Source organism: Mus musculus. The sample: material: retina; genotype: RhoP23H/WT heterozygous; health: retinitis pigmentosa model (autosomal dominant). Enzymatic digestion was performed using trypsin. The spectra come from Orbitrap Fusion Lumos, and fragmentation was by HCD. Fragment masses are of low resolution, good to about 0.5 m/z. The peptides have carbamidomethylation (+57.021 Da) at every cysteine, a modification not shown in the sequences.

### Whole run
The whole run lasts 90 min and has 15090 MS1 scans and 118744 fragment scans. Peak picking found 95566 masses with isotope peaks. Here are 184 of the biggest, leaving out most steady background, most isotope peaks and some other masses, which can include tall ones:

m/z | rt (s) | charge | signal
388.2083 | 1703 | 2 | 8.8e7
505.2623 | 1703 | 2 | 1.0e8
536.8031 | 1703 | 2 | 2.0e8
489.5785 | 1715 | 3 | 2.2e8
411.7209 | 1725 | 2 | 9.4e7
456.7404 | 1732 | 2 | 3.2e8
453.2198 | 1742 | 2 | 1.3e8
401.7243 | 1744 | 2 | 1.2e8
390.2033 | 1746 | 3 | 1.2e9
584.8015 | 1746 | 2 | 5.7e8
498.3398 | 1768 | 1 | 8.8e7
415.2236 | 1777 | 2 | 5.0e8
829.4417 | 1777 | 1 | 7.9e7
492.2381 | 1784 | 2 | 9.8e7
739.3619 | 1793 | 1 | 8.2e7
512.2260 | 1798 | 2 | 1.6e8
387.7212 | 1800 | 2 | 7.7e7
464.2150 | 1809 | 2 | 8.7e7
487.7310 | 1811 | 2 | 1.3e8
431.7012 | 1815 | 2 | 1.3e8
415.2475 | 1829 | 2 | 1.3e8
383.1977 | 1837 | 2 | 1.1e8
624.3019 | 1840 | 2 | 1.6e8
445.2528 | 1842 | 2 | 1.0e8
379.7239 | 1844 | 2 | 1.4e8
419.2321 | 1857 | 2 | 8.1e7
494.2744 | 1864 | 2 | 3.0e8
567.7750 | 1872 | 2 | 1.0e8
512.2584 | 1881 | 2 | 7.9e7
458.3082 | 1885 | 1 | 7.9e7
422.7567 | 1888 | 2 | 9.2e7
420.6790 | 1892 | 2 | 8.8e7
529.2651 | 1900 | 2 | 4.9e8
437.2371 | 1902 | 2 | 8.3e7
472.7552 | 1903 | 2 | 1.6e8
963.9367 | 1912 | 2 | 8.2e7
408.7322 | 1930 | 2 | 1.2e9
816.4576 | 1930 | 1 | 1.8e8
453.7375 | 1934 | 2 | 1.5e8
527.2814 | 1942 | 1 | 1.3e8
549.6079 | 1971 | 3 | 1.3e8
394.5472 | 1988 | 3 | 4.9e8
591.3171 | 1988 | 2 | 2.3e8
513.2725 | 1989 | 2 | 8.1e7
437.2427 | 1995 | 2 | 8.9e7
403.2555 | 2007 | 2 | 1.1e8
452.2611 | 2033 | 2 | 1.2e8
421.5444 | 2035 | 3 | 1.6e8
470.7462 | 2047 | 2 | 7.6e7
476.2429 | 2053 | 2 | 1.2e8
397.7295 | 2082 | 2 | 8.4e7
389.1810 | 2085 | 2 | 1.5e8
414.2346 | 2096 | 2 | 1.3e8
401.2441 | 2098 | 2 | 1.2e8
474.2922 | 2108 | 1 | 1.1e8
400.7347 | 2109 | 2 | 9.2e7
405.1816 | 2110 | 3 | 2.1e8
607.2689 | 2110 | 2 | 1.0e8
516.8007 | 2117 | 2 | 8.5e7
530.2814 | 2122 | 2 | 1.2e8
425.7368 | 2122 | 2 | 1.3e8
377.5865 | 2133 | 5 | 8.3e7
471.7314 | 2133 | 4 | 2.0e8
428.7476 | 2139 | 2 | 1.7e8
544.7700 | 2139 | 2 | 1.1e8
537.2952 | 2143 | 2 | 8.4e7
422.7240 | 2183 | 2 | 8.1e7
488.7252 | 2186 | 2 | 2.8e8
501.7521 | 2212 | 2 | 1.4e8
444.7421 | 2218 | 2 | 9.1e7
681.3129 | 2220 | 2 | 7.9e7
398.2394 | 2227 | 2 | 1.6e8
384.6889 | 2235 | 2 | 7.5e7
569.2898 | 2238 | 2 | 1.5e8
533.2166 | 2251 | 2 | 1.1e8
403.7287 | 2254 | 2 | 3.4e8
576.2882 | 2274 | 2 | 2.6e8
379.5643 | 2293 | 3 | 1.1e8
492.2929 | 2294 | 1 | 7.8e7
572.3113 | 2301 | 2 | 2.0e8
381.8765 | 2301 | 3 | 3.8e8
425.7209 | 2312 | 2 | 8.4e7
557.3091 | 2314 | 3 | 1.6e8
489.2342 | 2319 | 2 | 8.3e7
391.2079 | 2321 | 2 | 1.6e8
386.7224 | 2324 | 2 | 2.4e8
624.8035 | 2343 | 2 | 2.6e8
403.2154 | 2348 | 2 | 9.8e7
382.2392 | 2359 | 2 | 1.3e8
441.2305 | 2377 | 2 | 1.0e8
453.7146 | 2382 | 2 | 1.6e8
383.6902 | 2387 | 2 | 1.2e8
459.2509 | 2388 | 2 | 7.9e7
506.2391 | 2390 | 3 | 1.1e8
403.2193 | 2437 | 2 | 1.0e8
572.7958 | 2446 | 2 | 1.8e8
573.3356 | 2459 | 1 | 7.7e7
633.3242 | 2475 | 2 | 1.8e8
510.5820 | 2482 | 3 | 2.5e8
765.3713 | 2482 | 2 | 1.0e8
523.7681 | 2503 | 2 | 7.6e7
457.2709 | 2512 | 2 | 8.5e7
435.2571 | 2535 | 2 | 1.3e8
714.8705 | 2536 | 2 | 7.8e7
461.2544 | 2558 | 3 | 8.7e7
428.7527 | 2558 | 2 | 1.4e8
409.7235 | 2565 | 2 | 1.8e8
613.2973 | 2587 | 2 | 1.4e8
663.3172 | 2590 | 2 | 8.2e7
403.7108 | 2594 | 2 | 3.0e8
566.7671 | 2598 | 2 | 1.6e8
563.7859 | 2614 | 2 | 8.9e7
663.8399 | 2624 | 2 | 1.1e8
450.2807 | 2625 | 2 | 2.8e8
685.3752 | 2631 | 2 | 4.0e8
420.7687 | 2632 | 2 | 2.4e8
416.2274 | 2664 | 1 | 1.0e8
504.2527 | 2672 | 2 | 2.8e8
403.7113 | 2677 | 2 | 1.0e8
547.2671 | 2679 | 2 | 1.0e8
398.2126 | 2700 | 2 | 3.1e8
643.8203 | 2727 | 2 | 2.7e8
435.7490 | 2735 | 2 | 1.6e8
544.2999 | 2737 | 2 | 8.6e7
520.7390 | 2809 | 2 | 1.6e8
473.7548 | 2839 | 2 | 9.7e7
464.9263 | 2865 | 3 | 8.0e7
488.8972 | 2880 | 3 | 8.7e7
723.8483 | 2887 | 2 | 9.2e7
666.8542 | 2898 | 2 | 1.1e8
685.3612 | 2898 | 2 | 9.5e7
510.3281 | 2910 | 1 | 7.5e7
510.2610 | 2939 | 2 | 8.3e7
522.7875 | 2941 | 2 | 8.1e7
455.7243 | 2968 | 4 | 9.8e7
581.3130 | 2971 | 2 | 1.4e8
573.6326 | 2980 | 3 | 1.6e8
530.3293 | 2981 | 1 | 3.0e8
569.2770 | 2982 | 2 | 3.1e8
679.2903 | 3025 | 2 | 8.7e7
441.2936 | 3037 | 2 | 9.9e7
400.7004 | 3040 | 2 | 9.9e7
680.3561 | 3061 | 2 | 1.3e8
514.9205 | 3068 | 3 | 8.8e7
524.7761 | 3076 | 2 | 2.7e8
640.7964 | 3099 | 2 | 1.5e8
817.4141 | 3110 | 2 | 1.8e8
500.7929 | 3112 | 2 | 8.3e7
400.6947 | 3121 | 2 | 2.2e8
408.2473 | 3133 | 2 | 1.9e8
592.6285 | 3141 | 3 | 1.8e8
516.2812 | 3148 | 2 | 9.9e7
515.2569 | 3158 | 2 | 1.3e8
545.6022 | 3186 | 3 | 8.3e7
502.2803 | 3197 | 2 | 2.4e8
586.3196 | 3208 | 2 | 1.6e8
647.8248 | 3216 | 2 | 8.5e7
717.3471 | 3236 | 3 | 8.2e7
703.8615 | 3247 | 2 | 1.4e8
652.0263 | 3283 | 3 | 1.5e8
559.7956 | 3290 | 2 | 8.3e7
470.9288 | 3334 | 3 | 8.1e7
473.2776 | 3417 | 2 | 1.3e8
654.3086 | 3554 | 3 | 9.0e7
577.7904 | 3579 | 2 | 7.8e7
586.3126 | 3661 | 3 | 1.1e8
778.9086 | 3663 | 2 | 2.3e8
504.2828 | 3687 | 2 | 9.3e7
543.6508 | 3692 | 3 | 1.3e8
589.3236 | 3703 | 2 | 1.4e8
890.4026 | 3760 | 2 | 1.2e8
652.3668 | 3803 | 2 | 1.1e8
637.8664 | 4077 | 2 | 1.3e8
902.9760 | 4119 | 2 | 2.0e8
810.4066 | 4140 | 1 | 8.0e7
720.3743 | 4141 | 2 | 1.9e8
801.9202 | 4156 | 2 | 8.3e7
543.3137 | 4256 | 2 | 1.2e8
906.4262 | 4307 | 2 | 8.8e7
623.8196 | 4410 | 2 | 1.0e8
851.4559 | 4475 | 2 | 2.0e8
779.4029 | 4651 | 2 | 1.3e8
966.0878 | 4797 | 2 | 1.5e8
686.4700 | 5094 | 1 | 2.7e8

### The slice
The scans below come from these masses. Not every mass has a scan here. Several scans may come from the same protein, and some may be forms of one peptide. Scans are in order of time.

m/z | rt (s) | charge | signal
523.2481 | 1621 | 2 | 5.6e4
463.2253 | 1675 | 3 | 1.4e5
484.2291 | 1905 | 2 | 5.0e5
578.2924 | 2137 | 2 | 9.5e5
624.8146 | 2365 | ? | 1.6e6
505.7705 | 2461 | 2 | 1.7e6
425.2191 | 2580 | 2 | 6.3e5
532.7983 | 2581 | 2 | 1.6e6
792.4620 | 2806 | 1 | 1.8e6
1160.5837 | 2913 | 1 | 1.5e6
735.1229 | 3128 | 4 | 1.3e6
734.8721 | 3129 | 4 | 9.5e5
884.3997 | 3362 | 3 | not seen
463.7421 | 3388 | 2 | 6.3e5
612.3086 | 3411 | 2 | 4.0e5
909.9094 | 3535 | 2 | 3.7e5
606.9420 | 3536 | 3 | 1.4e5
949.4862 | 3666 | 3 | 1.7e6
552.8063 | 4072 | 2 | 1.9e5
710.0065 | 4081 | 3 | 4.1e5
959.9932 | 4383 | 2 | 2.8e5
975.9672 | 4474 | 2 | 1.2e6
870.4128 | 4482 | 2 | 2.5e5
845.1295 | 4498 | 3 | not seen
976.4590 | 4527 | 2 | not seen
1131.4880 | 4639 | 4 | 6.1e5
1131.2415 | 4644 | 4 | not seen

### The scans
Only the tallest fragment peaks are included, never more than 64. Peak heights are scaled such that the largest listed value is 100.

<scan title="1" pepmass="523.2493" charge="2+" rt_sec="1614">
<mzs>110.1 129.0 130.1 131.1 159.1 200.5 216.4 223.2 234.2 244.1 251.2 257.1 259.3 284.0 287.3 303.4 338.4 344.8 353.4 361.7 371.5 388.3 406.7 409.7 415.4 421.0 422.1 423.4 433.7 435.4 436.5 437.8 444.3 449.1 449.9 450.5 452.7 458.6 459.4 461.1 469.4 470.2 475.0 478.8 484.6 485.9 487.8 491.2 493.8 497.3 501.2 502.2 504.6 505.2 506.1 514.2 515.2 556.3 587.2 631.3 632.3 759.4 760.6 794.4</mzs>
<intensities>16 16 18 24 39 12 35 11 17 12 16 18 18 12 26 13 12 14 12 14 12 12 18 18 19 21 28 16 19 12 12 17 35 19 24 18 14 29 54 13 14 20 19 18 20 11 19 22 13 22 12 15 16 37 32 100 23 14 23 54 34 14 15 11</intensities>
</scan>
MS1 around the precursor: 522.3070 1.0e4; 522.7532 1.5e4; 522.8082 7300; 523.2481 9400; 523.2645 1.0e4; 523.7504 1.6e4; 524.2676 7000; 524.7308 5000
Rank 1: SAGAQGDPQSK
Confidence in the match: 99%
Could also be: none
Annotated peaks:
y1-NH3: 130.1
a2: 131.1
b2: 159.1
b3: 216.4
y2: 234.2
a4: 259.3
b4: 287.3
y9(2+): 444.3
y4: 459.4
prec-H2O(2+): 514.2
b7: 587.2
y6: 631.3
y7: 759.4
b9-H2O: 794.4

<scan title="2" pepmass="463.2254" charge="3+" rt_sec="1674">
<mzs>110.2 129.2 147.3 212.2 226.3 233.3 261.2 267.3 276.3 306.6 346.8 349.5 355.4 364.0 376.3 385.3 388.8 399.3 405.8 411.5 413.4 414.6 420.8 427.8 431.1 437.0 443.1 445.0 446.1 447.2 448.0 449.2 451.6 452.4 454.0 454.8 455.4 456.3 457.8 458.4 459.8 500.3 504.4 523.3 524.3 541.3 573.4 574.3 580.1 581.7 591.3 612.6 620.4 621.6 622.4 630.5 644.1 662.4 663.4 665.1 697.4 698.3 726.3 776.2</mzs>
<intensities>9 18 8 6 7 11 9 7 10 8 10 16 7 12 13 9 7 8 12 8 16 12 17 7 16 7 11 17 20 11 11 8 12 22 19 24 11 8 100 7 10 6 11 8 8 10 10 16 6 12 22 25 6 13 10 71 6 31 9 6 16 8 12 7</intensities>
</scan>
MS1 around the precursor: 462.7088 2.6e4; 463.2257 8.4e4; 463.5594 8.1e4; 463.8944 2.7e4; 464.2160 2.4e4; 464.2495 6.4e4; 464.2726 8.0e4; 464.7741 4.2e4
Rank 1: KPYDSANAQHEK
Confidence in the match: 99%
Could also be: none
Annotated peaks:
imm H: 110.2
y1: 147.3
b2: 226.3
y2: 276.3
y6(2+): 364.0
b7(2+): 388.8
y7(2+): 399.3
y3: 413.4
y8(2+): 443.1
y9(2+): 500.3
b4: 504.4
y4-H2O: 523.3
y4: 541.3
b5-NH3: 574.3
y10(2+): 581.7
b5: 591.3
b11(2+) or y11-H2O(2+): 621.6
y11(2+): 630.5
b6: 662.4
b6 iso1: 663.4
y6: 726.3

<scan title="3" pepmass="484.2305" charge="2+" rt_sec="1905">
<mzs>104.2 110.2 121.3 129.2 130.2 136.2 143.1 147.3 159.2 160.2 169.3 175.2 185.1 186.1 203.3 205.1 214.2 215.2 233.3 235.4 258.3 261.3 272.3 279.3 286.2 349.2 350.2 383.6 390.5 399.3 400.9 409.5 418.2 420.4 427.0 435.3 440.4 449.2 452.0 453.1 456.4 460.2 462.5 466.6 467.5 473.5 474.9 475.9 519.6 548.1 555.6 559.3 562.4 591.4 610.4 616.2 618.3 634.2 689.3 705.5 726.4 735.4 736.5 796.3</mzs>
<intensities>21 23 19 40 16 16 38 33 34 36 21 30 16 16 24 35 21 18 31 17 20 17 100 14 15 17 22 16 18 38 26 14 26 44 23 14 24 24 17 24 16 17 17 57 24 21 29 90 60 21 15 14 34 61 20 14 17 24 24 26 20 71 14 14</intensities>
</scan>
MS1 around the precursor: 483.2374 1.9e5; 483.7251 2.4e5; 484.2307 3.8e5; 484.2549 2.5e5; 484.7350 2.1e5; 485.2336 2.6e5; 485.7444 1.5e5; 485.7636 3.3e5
Rank 1: MTTDVASSR
Confidence in the match: 99%
Could also be: none
Annotated peaks:
y1: 175.2
a2: 205.1
b2: 233.3
y3: 349.2
y4: 420.4
b4: 449.2
y5: 519.6
y7: 735.4
y7 iso1: 736.5

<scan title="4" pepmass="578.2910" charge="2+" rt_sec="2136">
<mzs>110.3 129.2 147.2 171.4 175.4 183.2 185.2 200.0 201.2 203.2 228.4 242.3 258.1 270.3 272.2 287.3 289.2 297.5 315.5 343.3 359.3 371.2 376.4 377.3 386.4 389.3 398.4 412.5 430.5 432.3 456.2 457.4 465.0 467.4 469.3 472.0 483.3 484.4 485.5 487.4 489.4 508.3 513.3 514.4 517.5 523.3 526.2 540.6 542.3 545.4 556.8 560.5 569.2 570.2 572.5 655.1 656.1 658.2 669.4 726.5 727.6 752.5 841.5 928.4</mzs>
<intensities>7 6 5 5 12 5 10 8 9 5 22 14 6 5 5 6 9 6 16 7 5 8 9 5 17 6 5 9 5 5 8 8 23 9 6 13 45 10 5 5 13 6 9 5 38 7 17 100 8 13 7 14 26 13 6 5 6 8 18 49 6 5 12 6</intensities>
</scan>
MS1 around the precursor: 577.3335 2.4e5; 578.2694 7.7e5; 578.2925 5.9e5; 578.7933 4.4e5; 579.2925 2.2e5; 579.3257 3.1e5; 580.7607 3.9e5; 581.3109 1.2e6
Rank 1: RASPQDDAAPK
Confidence in the match: 50%
Could also be: NLSQSPGEAPR (15%); something unlisted (35%)
Annotated peaks, assuming the first:
y1: 147.2
b2: 228.4
a3: 287.3
y3 or b3: 315.5
y4: 386.4
b4: 412.5
y9(2+): 465.0
b5: 540.6
b7-H2O: 752.5
b8 or y8: 841.5

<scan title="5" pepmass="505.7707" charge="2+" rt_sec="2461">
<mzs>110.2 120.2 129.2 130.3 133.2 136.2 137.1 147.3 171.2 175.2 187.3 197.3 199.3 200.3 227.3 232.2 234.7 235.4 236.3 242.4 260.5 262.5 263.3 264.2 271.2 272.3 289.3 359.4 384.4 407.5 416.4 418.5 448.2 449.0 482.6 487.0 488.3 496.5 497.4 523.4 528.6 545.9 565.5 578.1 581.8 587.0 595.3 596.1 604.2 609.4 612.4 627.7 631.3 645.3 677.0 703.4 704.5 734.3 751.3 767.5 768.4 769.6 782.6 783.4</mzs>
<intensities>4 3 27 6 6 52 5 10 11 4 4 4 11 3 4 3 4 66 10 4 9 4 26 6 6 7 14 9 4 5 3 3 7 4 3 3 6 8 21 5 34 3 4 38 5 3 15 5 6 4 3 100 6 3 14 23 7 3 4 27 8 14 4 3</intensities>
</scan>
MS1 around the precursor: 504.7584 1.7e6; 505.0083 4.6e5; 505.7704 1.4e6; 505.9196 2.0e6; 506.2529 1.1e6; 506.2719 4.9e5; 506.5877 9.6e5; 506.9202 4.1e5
Rank 1: KLCSDFLK
Confidence in the match: 90%
Could also be: none
Annotated peaks:
imm F: 120.2
y1-H2O: 129.2
y1: 147.3
y2: 260.5
b3-H2O: 384.4
y3: 407.5
y5: 609.4
y6: 769.6

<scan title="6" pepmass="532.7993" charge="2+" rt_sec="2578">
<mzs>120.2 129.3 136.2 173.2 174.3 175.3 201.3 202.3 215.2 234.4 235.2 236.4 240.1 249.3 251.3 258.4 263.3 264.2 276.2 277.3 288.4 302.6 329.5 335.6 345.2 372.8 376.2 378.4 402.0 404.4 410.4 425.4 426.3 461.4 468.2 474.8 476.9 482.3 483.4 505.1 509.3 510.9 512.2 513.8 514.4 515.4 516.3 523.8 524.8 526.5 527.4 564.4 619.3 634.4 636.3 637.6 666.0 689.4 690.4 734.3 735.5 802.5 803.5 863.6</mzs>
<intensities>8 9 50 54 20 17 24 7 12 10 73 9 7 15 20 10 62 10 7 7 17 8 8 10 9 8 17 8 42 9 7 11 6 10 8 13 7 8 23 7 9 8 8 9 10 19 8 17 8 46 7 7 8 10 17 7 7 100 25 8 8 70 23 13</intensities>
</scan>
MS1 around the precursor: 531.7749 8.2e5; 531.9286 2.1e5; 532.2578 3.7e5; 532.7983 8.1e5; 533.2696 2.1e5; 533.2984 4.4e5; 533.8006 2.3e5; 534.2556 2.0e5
Rank 1: VYLYTHLR
Confidence in the match: 99%
Could also be: none
Annotated peaks:
imm Y: 136.2
a2: 235.2
b2: 263.3
y2: 288.4
y5(2+): 345.2
b3: 376.2
y6(2+): 402.0
y3: 425.4
y7(2+): 483.4
y4-NH3: 509.3
prec-H2O(2+): 523.8
y4: 526.5
y4 iso1: 527.4
y5: 689.4
y5 iso1: 690.4
y6: 802.5
y6 iso1: 803.5

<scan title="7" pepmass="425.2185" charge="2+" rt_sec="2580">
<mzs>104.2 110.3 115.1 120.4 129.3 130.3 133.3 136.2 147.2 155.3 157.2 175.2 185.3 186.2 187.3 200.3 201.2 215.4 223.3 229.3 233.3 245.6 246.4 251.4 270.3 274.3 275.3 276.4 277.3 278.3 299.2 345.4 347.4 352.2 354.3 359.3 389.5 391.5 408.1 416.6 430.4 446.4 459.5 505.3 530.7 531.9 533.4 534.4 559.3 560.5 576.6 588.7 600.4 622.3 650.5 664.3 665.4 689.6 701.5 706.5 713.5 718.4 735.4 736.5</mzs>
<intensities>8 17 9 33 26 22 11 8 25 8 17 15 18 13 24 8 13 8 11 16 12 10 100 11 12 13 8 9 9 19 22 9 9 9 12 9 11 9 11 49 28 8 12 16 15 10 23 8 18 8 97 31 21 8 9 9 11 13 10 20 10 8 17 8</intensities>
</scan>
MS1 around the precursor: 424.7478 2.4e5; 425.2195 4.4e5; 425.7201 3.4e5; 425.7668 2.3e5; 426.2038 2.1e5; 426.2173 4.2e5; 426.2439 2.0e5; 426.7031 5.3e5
Rank 1: CIANIMK
Confidence in the match: 99%
Could also be: none
Annotated peaks:
imm M: 104.2
y1-H2O: 129.3
a1: 133.3
y1: 147.2
a2: 246.4
b2: 274.3
y2: 278.3
b3: 345.4
y3: 391.5
prec-H2O(2+): 416.6
b4: 459.5
y4: 505.3
y5: 576.6
y6: 689.6

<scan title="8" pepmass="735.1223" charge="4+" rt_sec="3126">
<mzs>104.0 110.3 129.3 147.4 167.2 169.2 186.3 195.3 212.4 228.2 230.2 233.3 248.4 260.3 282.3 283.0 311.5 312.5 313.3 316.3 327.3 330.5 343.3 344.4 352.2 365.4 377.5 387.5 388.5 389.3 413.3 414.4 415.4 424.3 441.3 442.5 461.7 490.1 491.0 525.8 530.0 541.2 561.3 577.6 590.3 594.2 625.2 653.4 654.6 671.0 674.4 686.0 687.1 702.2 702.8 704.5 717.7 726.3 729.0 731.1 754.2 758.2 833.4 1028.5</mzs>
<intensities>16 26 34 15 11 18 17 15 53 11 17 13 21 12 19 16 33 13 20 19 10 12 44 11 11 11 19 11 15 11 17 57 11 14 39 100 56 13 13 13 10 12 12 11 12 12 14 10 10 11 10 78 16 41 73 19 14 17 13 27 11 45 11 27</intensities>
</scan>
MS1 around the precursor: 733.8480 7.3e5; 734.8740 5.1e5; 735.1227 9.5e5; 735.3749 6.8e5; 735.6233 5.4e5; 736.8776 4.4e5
Rank 1: MPNVPNTQPAIMKPTEEHPAYTQITK picked at isotope +1
Confidence in the match: 85%
Could also be: something unlisted (15%)
Annotated peaks:
imm H: 110.3
y1-H2O: 129.3
y1: 147.4
y2: 248.4
b3: 343.3
y6(2+): 377.5
b4-H2O: 424.3
b4: 442.5
y8(2+): 461.7
y9(2+): 530.0
y5: 590.3
b6: 653.4
y18(3+): 686.0
y13(2+): 758.2
y18(2+): 1028.5

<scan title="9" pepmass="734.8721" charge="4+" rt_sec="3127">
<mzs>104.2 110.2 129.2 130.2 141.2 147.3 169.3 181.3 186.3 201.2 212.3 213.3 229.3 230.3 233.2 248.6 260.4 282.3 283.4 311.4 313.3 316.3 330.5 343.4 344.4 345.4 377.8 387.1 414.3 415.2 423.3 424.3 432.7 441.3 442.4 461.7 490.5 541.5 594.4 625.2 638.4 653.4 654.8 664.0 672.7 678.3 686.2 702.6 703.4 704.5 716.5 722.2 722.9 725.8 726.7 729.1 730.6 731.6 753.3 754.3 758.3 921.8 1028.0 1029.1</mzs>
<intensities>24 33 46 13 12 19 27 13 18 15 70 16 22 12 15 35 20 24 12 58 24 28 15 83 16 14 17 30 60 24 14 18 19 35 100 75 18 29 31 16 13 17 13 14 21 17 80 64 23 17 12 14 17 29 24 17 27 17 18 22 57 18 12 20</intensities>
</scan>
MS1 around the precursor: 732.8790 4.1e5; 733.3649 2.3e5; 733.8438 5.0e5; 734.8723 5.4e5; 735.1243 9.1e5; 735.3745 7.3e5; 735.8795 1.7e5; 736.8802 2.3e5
Rank 1: MPNVPNTQPAIMKPTEEHPAYTQITK
Confidence in the match: 99%
Could also be: none
Annotated peaks:
imm M: 104.2
imm H: 110.2
y1-H2O: 129.2
y1: 147.3
y3(2+): 181.3
a2: 201.2
b2: 229.3
y2: 248.6
b3: 343.4
b4-H2O: 424.3
b4: 442.4
y8(2+): 461.7
y10(2+): 594.4
b6: 653.4
prec-H2O(4+): 730.6
b7: 754.3
y13(2+): 758.3
y8: 921.8

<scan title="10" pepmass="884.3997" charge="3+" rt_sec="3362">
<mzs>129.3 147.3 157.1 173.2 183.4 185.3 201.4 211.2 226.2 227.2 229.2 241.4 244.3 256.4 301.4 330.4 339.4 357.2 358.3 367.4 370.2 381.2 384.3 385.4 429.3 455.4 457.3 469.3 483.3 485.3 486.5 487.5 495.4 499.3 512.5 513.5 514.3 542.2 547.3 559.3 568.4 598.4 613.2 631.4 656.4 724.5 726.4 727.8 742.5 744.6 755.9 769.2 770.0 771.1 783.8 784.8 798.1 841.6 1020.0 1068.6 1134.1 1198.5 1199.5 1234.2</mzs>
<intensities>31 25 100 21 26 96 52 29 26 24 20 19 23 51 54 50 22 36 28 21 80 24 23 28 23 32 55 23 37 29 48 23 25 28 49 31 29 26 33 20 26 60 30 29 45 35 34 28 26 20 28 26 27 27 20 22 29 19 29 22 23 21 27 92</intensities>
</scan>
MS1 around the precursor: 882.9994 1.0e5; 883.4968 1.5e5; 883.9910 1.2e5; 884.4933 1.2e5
Rank 1: ALAEEVEVQDGPN(deam)DDGEM(ox)FMRPGK
Confidence in the match: 40%
Could also be: ALAEEVEVQDGPN(deam)DDGEMFM(ox)RPGK (20%); ALAEEVEVQDGPNDDGEM(ox)FMRPGK picked at isotope +1 (20%); ALAEEVEVQ(deam)DGPNDDGEM(ox)FMRPGK (5%); something unlisted (15%)
Annotated peaks, assuming the first:
y1-H2O: 129.3
y1: 147.3
a2: 157.1
b2: 185.3
y4(2+): 229.2
b3: 256.4
y3: 301.4
b4-H2O: 367.4
b4: 385.4
y4: 457.3
b6: 613.2
b7-H2O: 724.5
b7: 742.5
y13(2+): 755.9
y14(2+): 784.8
b8: 841.6
y18(2+): 1020.0
y9: 1068.6
y20(2+): 1134.1
y21(2+): 1198.5
y22(2+): 1234.2

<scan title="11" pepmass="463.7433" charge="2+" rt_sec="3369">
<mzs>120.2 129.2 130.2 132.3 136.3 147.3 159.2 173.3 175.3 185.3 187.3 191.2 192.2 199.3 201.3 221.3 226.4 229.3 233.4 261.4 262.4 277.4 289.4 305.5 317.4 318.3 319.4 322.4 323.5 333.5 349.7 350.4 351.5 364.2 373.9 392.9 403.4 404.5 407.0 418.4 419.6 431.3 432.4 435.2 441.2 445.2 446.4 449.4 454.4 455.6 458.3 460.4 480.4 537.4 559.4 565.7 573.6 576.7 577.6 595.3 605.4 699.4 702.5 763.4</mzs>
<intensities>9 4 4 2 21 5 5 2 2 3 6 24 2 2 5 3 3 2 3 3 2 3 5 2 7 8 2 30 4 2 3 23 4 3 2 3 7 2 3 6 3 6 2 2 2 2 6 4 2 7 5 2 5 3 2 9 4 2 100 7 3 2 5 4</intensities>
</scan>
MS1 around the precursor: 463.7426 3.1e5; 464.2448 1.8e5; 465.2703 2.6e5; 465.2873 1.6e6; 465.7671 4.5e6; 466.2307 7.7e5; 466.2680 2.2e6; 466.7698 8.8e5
Rank 1: YWPYGLK
Confidence in the match: 95%
Could also be: none
Annotated peaks:
y1: 147.3
imm W: 159.2
y3: 317.4
a2: 322.4
b2: 350.4
b2 iso1: 351.5
y4: 480.4
y5: 577.6

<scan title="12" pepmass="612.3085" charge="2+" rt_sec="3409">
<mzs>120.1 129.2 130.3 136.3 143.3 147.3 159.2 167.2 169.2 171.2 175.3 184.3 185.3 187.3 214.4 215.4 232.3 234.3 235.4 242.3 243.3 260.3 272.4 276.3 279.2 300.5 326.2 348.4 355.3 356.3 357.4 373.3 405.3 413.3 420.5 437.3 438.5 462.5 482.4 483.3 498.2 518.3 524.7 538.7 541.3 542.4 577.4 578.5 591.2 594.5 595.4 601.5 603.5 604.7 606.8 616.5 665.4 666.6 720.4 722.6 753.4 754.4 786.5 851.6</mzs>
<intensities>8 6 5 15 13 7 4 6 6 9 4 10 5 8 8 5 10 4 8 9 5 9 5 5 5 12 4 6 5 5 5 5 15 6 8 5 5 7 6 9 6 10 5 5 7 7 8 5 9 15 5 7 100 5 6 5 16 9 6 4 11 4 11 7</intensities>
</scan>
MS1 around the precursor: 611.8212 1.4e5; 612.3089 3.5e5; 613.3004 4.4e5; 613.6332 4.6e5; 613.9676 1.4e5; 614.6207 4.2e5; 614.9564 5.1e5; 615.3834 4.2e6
Rank 1: QMIGEFLGNSK
Confidence in the match: 99%
Could also be: none
Annotated peaks:
imm F: 120.1
y1-H2O: 129.2
y1: 147.3
a2: 232.3
y2: 234.3
b2-H2O: 242.3
b2: 260.3
y3: 348.4
b3-H2O: 355.3
b3: 373.3
y4: 405.3
b4-NH3: 413.3
y5: 518.3
b5-H2O: 541.3
prec-H2O(2+): 603.5
y6: 665.4
y8: 851.6

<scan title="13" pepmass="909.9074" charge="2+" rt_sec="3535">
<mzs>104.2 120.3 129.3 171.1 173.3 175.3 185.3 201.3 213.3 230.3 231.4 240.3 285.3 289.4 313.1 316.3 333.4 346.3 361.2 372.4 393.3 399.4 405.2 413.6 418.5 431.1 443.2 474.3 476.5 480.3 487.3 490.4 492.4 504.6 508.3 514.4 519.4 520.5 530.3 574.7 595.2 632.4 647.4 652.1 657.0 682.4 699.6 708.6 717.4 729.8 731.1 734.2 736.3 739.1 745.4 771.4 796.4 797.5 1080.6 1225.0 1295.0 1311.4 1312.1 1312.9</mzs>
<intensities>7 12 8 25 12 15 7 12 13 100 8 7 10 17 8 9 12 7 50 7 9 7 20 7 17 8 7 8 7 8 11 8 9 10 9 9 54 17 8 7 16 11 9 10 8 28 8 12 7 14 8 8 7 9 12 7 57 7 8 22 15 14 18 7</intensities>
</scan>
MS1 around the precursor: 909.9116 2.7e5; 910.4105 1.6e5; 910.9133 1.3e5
Rank 1: DNMFSGSK(carb)INYTENR
Confidence in the match: 90%
Could also be: none
Annotated peaks:
imm M: 104.2
imm F: 120.3
y1: 175.3
b2-NH3: 213.3
b2: 230.3
y2: 289.4
a3: 333.4
b3: 361.2
y3: 418.5
a4: 480.3
b4-H2O: 490.4
b4: 508.3
y4: 519.4
y4 iso1: 520.5
b5: 595.2
y5: 682.4
y6: 796.4
y6 iso1: 797.5
y8: 1080.6

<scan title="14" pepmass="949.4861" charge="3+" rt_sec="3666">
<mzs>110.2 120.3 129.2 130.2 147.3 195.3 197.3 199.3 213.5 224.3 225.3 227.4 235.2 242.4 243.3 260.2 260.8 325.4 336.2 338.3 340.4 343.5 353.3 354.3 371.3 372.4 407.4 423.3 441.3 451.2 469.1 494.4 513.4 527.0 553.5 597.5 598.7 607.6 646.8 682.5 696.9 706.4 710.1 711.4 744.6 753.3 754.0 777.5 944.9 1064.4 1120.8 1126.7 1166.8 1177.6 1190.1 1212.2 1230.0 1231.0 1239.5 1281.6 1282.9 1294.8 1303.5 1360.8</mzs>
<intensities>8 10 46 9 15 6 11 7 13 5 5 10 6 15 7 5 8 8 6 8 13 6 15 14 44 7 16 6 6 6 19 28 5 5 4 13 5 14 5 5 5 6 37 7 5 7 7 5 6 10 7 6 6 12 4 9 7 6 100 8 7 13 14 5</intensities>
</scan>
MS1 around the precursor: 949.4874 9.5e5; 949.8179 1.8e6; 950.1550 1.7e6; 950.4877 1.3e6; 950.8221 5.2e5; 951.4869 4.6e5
Rank 1: KIEPELEGSSAVTSHDSSTNGLISFIK
Confidence in the match: 99%
Could also be: none
Annotated peaks:
imm H: 110.2
imm F: 120.3
y1-H2O: 129.2
y1: 147.3
b2-H2O: 224.3
b2: 242.4
y2: 260.2
a3: 343.5
b3-H2O: 353.3
b3: 371.3
b3 iso1: 372.4
y3: 407.4
y4: 494.4
b5: 597.5
b5 iso1: 598.7
y5: 607.6
a6: 682.5
y13(2+): 710.1
y14-H2O(2+): 744.6
y7: 777.5
b21(2+): 1064.4
b22(2+): 1120.8
y11: 1166.8
b23(2+): 1177.6
y23(2+): 1190.1
y12: 1281.6
y25(2+): 1303.5

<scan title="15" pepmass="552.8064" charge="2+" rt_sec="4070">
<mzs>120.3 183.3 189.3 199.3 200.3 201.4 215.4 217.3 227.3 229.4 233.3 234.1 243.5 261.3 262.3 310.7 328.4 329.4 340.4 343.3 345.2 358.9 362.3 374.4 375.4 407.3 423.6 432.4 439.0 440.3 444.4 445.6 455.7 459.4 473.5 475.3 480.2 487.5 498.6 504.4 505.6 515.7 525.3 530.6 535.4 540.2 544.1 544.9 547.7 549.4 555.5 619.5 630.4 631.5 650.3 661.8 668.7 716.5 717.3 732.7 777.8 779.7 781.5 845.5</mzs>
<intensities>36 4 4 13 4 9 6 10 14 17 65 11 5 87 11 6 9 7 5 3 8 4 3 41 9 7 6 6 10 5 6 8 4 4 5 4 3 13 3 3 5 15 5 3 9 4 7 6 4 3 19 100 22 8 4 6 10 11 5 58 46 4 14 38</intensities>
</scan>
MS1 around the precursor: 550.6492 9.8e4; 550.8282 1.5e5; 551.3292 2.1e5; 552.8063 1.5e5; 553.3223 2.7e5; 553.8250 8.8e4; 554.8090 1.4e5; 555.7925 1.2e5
Rank 1: LDVFDAVVAR
Confidence in the match: 99%
Could also be: none
Annotated peaks:
imm F: 120.3
a2: 201.4
b2: 229.4
b3: 328.4
y8(2+): 439.0
y9-H2O(2+): 487.5
y5-NH3: 498.6
y5: 515.7
y6: 630.4
y6 iso1: 631.5
b6: 661.8
y7: 777.8

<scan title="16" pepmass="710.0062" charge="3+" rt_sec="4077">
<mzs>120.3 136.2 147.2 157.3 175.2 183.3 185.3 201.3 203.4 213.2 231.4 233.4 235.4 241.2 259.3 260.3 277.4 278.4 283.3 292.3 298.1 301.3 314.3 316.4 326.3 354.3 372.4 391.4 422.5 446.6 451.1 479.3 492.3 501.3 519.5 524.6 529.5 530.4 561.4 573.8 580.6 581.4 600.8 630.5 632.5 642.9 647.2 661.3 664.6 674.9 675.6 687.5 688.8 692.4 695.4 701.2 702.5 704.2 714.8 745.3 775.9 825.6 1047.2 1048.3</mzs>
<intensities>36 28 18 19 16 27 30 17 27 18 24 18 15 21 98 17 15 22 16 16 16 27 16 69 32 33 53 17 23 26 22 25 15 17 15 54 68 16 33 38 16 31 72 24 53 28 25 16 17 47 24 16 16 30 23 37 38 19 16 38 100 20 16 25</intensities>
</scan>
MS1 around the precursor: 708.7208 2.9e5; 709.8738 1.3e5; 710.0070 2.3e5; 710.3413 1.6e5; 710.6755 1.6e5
Rank 1: SDIYVCMISYAHNVAAQGK picked at isotope +1
Confidence in the match: 25%
Could also be: SDIYVCMISYAHNVAAQ(deam)GK (15%); SDIYVCMISYAHN(deam)VAAQGK (15%); something unlisted (45%)
Annotated peaks, assuming the first:
imm Y: 136.2
y1: 147.2
a2: 175.2
b2-H2O: 185.3
b2: 203.4
y3-H2O: 314.3
b3: 316.4
b4: 479.3
y11(2+) or y6: 573.8
y7: 687.5
y13(2+): 695.4

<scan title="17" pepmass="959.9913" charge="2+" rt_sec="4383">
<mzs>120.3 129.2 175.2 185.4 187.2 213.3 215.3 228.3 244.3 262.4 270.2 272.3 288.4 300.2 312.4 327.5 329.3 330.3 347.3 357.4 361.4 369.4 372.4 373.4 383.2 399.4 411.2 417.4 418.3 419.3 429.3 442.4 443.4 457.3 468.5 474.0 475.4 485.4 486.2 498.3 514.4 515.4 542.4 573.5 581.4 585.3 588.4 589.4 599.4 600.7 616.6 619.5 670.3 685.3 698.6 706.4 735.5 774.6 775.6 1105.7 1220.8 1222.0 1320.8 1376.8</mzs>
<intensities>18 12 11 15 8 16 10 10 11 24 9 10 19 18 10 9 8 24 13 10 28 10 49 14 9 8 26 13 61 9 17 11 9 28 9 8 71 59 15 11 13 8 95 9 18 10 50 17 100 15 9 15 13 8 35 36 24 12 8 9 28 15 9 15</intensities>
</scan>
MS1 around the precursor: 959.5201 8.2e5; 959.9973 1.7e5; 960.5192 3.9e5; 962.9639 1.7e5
Rank 1: VLSELGVDAQ(deam)SLSAMEIR
Confidence in the match: 20%
Could also be: VLSELGVDAQSLSAMEIR picked at isotope +1 (5%); something unlisted (75%)
Annotated peaks, assuming the first:
y1: 175.2
b2: 213.3
y2-H2O: 270.2
a3: 272.3
y2: 288.4
b3: 300.2
y3: 417.4
b4: 429.3
a5: 514.4
b5: 542.4
b6-H2O: 581.4
b6: 599.4
y5: 619.5
b7: 698.6
y6: 706.4
y12: 1320.8

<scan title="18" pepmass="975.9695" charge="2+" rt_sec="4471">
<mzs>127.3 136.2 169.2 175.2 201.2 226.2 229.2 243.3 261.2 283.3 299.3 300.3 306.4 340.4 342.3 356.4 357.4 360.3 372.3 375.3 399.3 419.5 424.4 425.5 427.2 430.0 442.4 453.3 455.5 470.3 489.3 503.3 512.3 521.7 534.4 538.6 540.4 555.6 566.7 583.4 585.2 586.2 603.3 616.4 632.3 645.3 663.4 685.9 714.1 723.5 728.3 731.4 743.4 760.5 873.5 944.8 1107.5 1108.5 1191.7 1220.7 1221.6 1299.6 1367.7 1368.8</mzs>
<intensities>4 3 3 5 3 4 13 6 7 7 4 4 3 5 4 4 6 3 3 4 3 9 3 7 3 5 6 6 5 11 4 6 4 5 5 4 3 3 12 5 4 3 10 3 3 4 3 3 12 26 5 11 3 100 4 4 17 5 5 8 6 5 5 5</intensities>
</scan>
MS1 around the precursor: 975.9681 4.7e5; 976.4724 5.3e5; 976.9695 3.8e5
Rank 1: VEMENQIYAIPEDIMR
Confidence in the match: 99%
Could also be: none
Annotated peaks:
imm Y: 136.2
y1: 175.2
a2: 201.2
b2: 229.2
y2: 306.4
b3-H2O: 342.3
b3: 360.3
y3: 419.5
b4: 489.3
y4: 534.4
b5-H2O: 585.2
b5: 603.3
y5-H2O: 645.3
y5: 663.4
b6: 731.4
y6-NH3: 743.4
y6: 760.5
y7: 873.5
y9: 1107.5
y9 iso1: 1108.5
b10: 1191.7
y10: 1220.7
y10 iso1: 1221.6

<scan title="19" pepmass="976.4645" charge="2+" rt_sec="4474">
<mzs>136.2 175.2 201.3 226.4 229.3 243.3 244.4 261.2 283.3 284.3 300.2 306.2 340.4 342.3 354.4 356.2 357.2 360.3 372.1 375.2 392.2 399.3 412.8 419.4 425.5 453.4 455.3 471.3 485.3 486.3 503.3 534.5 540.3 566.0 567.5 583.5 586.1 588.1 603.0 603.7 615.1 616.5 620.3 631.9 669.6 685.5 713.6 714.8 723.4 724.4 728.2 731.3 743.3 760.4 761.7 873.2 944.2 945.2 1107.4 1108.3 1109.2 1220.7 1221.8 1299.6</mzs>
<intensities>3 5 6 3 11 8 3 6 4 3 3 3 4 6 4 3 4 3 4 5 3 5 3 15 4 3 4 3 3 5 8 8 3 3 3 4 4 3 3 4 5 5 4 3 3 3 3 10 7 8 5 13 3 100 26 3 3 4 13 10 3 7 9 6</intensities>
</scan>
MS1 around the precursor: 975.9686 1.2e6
Rank 1: VEMENQIYAIPEDIMR picked at isotope +1
Confidence in the match: 85%
Could also be: something unlisted (15%)
Annotated peaks:
imm Y: 136.2
y1: 175.2
a2: 201.3
b2: 229.3
y2: 306.2
b3-H2O: 342.3
b3: 360.3
y3: 419.4
b4-H2O: 471.3
y4: 534.5
b6: 731.3
y6: 760.4
y9: 1107.4
y9 iso1: 1108.3
y10: 1220.7

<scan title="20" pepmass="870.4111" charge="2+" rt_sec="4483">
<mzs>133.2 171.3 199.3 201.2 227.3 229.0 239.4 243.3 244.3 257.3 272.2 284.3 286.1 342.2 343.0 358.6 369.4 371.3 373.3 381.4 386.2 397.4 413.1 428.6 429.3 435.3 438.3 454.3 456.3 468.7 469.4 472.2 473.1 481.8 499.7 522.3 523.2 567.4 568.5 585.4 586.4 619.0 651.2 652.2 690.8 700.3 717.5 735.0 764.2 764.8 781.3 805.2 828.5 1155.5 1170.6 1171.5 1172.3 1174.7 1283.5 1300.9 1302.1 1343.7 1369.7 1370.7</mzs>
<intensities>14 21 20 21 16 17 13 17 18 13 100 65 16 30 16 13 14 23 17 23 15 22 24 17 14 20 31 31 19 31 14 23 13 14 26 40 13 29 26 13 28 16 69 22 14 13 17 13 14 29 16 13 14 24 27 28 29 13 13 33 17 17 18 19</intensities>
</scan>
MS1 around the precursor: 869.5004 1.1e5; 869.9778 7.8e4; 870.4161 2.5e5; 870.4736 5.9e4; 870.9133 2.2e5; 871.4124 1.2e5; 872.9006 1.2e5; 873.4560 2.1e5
Rank 1: DGVVTIDEFIESCQK
Confidence in the match: 99%
Could also be: none
Annotated peaks:
a3: 244.3
y2-H2O: 257.3
b3: 272.2
b4: 371.3
y3: 435.3
b5-H2O: 454.3
y7(2+): 456.3
b5: 472.2
y4: 522.3
y4 iso1: 523.2
b6-H2O: 567.4
b6: 585.4
y5: 651.2
y5 iso1: 652.2
b7: 700.3
y12(2+): 735.0
y6: 764.2
y9: 1155.5
y11: 1369.7
y11 iso1: 1370.7

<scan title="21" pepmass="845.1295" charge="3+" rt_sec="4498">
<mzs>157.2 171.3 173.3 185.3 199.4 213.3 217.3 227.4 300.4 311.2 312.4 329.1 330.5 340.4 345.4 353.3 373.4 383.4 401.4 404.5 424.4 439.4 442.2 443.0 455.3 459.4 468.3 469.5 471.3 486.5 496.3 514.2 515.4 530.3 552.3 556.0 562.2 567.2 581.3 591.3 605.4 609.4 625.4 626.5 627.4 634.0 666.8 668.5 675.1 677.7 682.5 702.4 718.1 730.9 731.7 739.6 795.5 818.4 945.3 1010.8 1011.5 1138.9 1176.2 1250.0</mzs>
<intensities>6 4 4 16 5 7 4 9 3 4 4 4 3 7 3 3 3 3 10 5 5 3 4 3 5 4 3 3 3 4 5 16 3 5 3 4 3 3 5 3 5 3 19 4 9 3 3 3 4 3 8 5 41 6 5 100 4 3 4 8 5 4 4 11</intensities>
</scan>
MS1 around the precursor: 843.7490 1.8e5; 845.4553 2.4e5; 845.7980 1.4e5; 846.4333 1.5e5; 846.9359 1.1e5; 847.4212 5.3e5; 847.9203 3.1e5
Rank 1: ALDTLIQSGPALSHLVSQTAAQVGR
Confidence in the match: 90%
Could also be: none
Annotated peaks:
b2: 185.3
b4: 401.4
y4-NH3: 442.2
b5-H2O: 496.3
b5: 514.2
b5 iso1: 515.4
y5: 530.3
b6-H2O: 609.4
b6: 627.4
y12(2+): 634.0
y7: 702.4
y22-H2O(3+): 739.6
y20(2+): 1010.8

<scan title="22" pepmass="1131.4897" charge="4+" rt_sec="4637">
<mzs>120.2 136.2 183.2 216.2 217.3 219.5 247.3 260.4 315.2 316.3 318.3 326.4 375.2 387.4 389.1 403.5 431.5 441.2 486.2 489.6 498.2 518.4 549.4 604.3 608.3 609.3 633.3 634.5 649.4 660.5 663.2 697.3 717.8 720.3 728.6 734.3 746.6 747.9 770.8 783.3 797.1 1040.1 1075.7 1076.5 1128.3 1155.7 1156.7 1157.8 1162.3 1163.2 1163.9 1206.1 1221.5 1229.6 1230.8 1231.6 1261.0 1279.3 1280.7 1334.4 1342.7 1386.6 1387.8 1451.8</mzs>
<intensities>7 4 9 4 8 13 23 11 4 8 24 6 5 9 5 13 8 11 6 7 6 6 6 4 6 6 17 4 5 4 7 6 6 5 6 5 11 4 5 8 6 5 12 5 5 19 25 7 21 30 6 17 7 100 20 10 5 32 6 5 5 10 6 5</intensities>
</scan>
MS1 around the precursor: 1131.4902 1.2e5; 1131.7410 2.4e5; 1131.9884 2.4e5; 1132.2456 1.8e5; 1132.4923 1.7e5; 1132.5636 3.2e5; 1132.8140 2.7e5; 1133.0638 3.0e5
Rank 1: FVAISDLYEPIDDGSESQVFCSCSYDATTHFETTCN(deam)DIK
Confidence in the match: 30%
Could also be: FVAISDLYEPIDDGSESQVFCSCSYDATTHFETTCNDIK picked at isotope +1 (5%); something unlisted (65%)
Annotated peaks, assuming the first:
imm Y: 136.2
a2: 219.5
b2: 247.3
y2: 260.4
b3: 318.3
y3: 375.2
a4: 403.5
b4: 431.5
b5: 518.4
b7-H2O: 728.6
b7: 746.6
y20(2+): 1229.6
y21(2+): 1279.3
y23(2+): 1386.6

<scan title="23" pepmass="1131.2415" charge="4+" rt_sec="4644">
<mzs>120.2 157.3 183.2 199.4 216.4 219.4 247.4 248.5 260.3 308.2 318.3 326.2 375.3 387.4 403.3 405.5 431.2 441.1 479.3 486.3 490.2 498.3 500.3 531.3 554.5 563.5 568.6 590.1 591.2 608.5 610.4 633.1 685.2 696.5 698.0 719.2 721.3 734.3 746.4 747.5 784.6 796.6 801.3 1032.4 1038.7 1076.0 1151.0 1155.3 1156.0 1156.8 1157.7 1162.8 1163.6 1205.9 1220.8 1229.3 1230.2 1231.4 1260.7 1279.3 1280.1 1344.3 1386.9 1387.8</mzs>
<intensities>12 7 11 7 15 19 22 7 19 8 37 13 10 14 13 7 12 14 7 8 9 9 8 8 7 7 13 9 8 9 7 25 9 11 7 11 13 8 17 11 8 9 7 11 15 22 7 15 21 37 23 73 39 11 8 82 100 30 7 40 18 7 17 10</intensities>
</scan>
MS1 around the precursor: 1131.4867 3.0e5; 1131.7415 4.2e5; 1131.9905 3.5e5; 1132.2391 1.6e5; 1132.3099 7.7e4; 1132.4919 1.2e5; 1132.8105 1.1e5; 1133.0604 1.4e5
Rank 1: FVAISDLYEPIDDGSESQVFCSCSYDATTHFETTCNDIK
Confidence in the match: 90%
Could also be: none
Annotated peaks:
imm F: 120.2
b4(2+): 216.4
a2: 219.4
b2: 247.4
y2: 260.3
b3: 318.3
y3: 375.3
b4: 431.2
b5-H2O: 500.3
b10(2+): 568.6
y10(2+): 633.1
y12(2+): 734.3
b7: 746.4
b9: 1038.7
y20(2+): 1229.3

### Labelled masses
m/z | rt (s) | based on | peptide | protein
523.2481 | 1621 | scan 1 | SAGAQGDPQSK | Iqsec3
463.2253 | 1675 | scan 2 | KPYDSANAQHEK | Elmod2
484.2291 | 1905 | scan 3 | MTTDVASSR | Ppfia2
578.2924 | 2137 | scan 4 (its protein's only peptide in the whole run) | RASPQDDAAPK (uncertain) | Thap4, if the peptide is right (rests on one peptide)
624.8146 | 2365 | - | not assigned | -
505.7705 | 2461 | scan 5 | KLCSDFLK | Kiaa0513
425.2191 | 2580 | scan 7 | CIANIMK | Elmod2
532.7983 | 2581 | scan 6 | VYLYTHLR | Kiaa0513
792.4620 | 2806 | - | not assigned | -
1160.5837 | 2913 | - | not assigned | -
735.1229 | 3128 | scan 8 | MPNVPNTQPAIMKPTEEHPAYTQITK picked at isotope +1 | Scamp1
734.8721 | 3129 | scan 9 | MPNVPNTQPAIMKPTEEHPAYTQITK | Scamp1
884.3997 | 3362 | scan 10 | ALAEEVEVQDGPN(deam)DDGEM(ox)FMRPGK (modification uncertain) | Cyc1
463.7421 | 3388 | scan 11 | YWPYGLK | Opn1mw
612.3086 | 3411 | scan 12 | QMIGEFLGNSK | Iqsec3
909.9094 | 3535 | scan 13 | DNMFSGSK(carb)INYTENR | Gpi
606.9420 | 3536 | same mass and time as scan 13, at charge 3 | DNMFSGSK(carb)INYTENR | Gpi
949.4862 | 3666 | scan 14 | KIEPELEGSSAVTSHDSSTNGLISFIK | Gpi
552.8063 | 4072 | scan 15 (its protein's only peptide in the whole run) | LDVFDAVVAR | Slc5a7 (rests on one peptide)
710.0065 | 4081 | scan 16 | SDIYVCMISYAHNVAAQGK picked at isotope +1 (only a guess) | Gdi1, if the peptide is right
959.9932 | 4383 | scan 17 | VLSELGVDAQ(deam)SLSAMEIR (only a guess) | Iars2, if the peptide is right
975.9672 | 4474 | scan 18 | VEMENQIYAIPEDIMR | Hk2
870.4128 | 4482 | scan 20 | DGVVTIDEFIESCQK | Kcnip4
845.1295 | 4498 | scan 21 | ALDTLIQSGPALSHLVSQTAAQVGR | Ncoa5
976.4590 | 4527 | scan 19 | VEMENQIYAIPEDIMR picked at isotope +1 | Hk2
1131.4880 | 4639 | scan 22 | FVAISDLYEPIDDGSESQVFCSCSYDATTHFETTCN(deam)DIK (only a guess) | Gdi1, if the peptide is right
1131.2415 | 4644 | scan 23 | FVAISDLYEPIDDGSESQVFCSCSYDATTHFETTCNDIK | Gdi1

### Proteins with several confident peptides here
- Scans 1 and 12: 2 peptides of IQ motif and SEC7 domain-containing protein 3 (Iqsec3, Q3TES0). These scans cover residues 703-713 and 1010-1020 of its 1195 residues.
- Scans 2 and 7: 2 peptides of ELMO domain-containing protein 2 (Elmod2, Q8BGF6). These scans cover residues 73-79 and 118-129 of its 293 residues.
- Scans 5 and 6: 2 peptides of Uncharacterized protein KIAA0513 (Kiaa0513, Q8R0A7). These scans cover residues 285-292 and 374-381 of its 407 residues.
- Scans 13 and 14: 2 peptides of Glucose-6-phosphate isomerase (Gpi, P06745). These scans cover residues 82-96 and 524-550 of its 558 residues.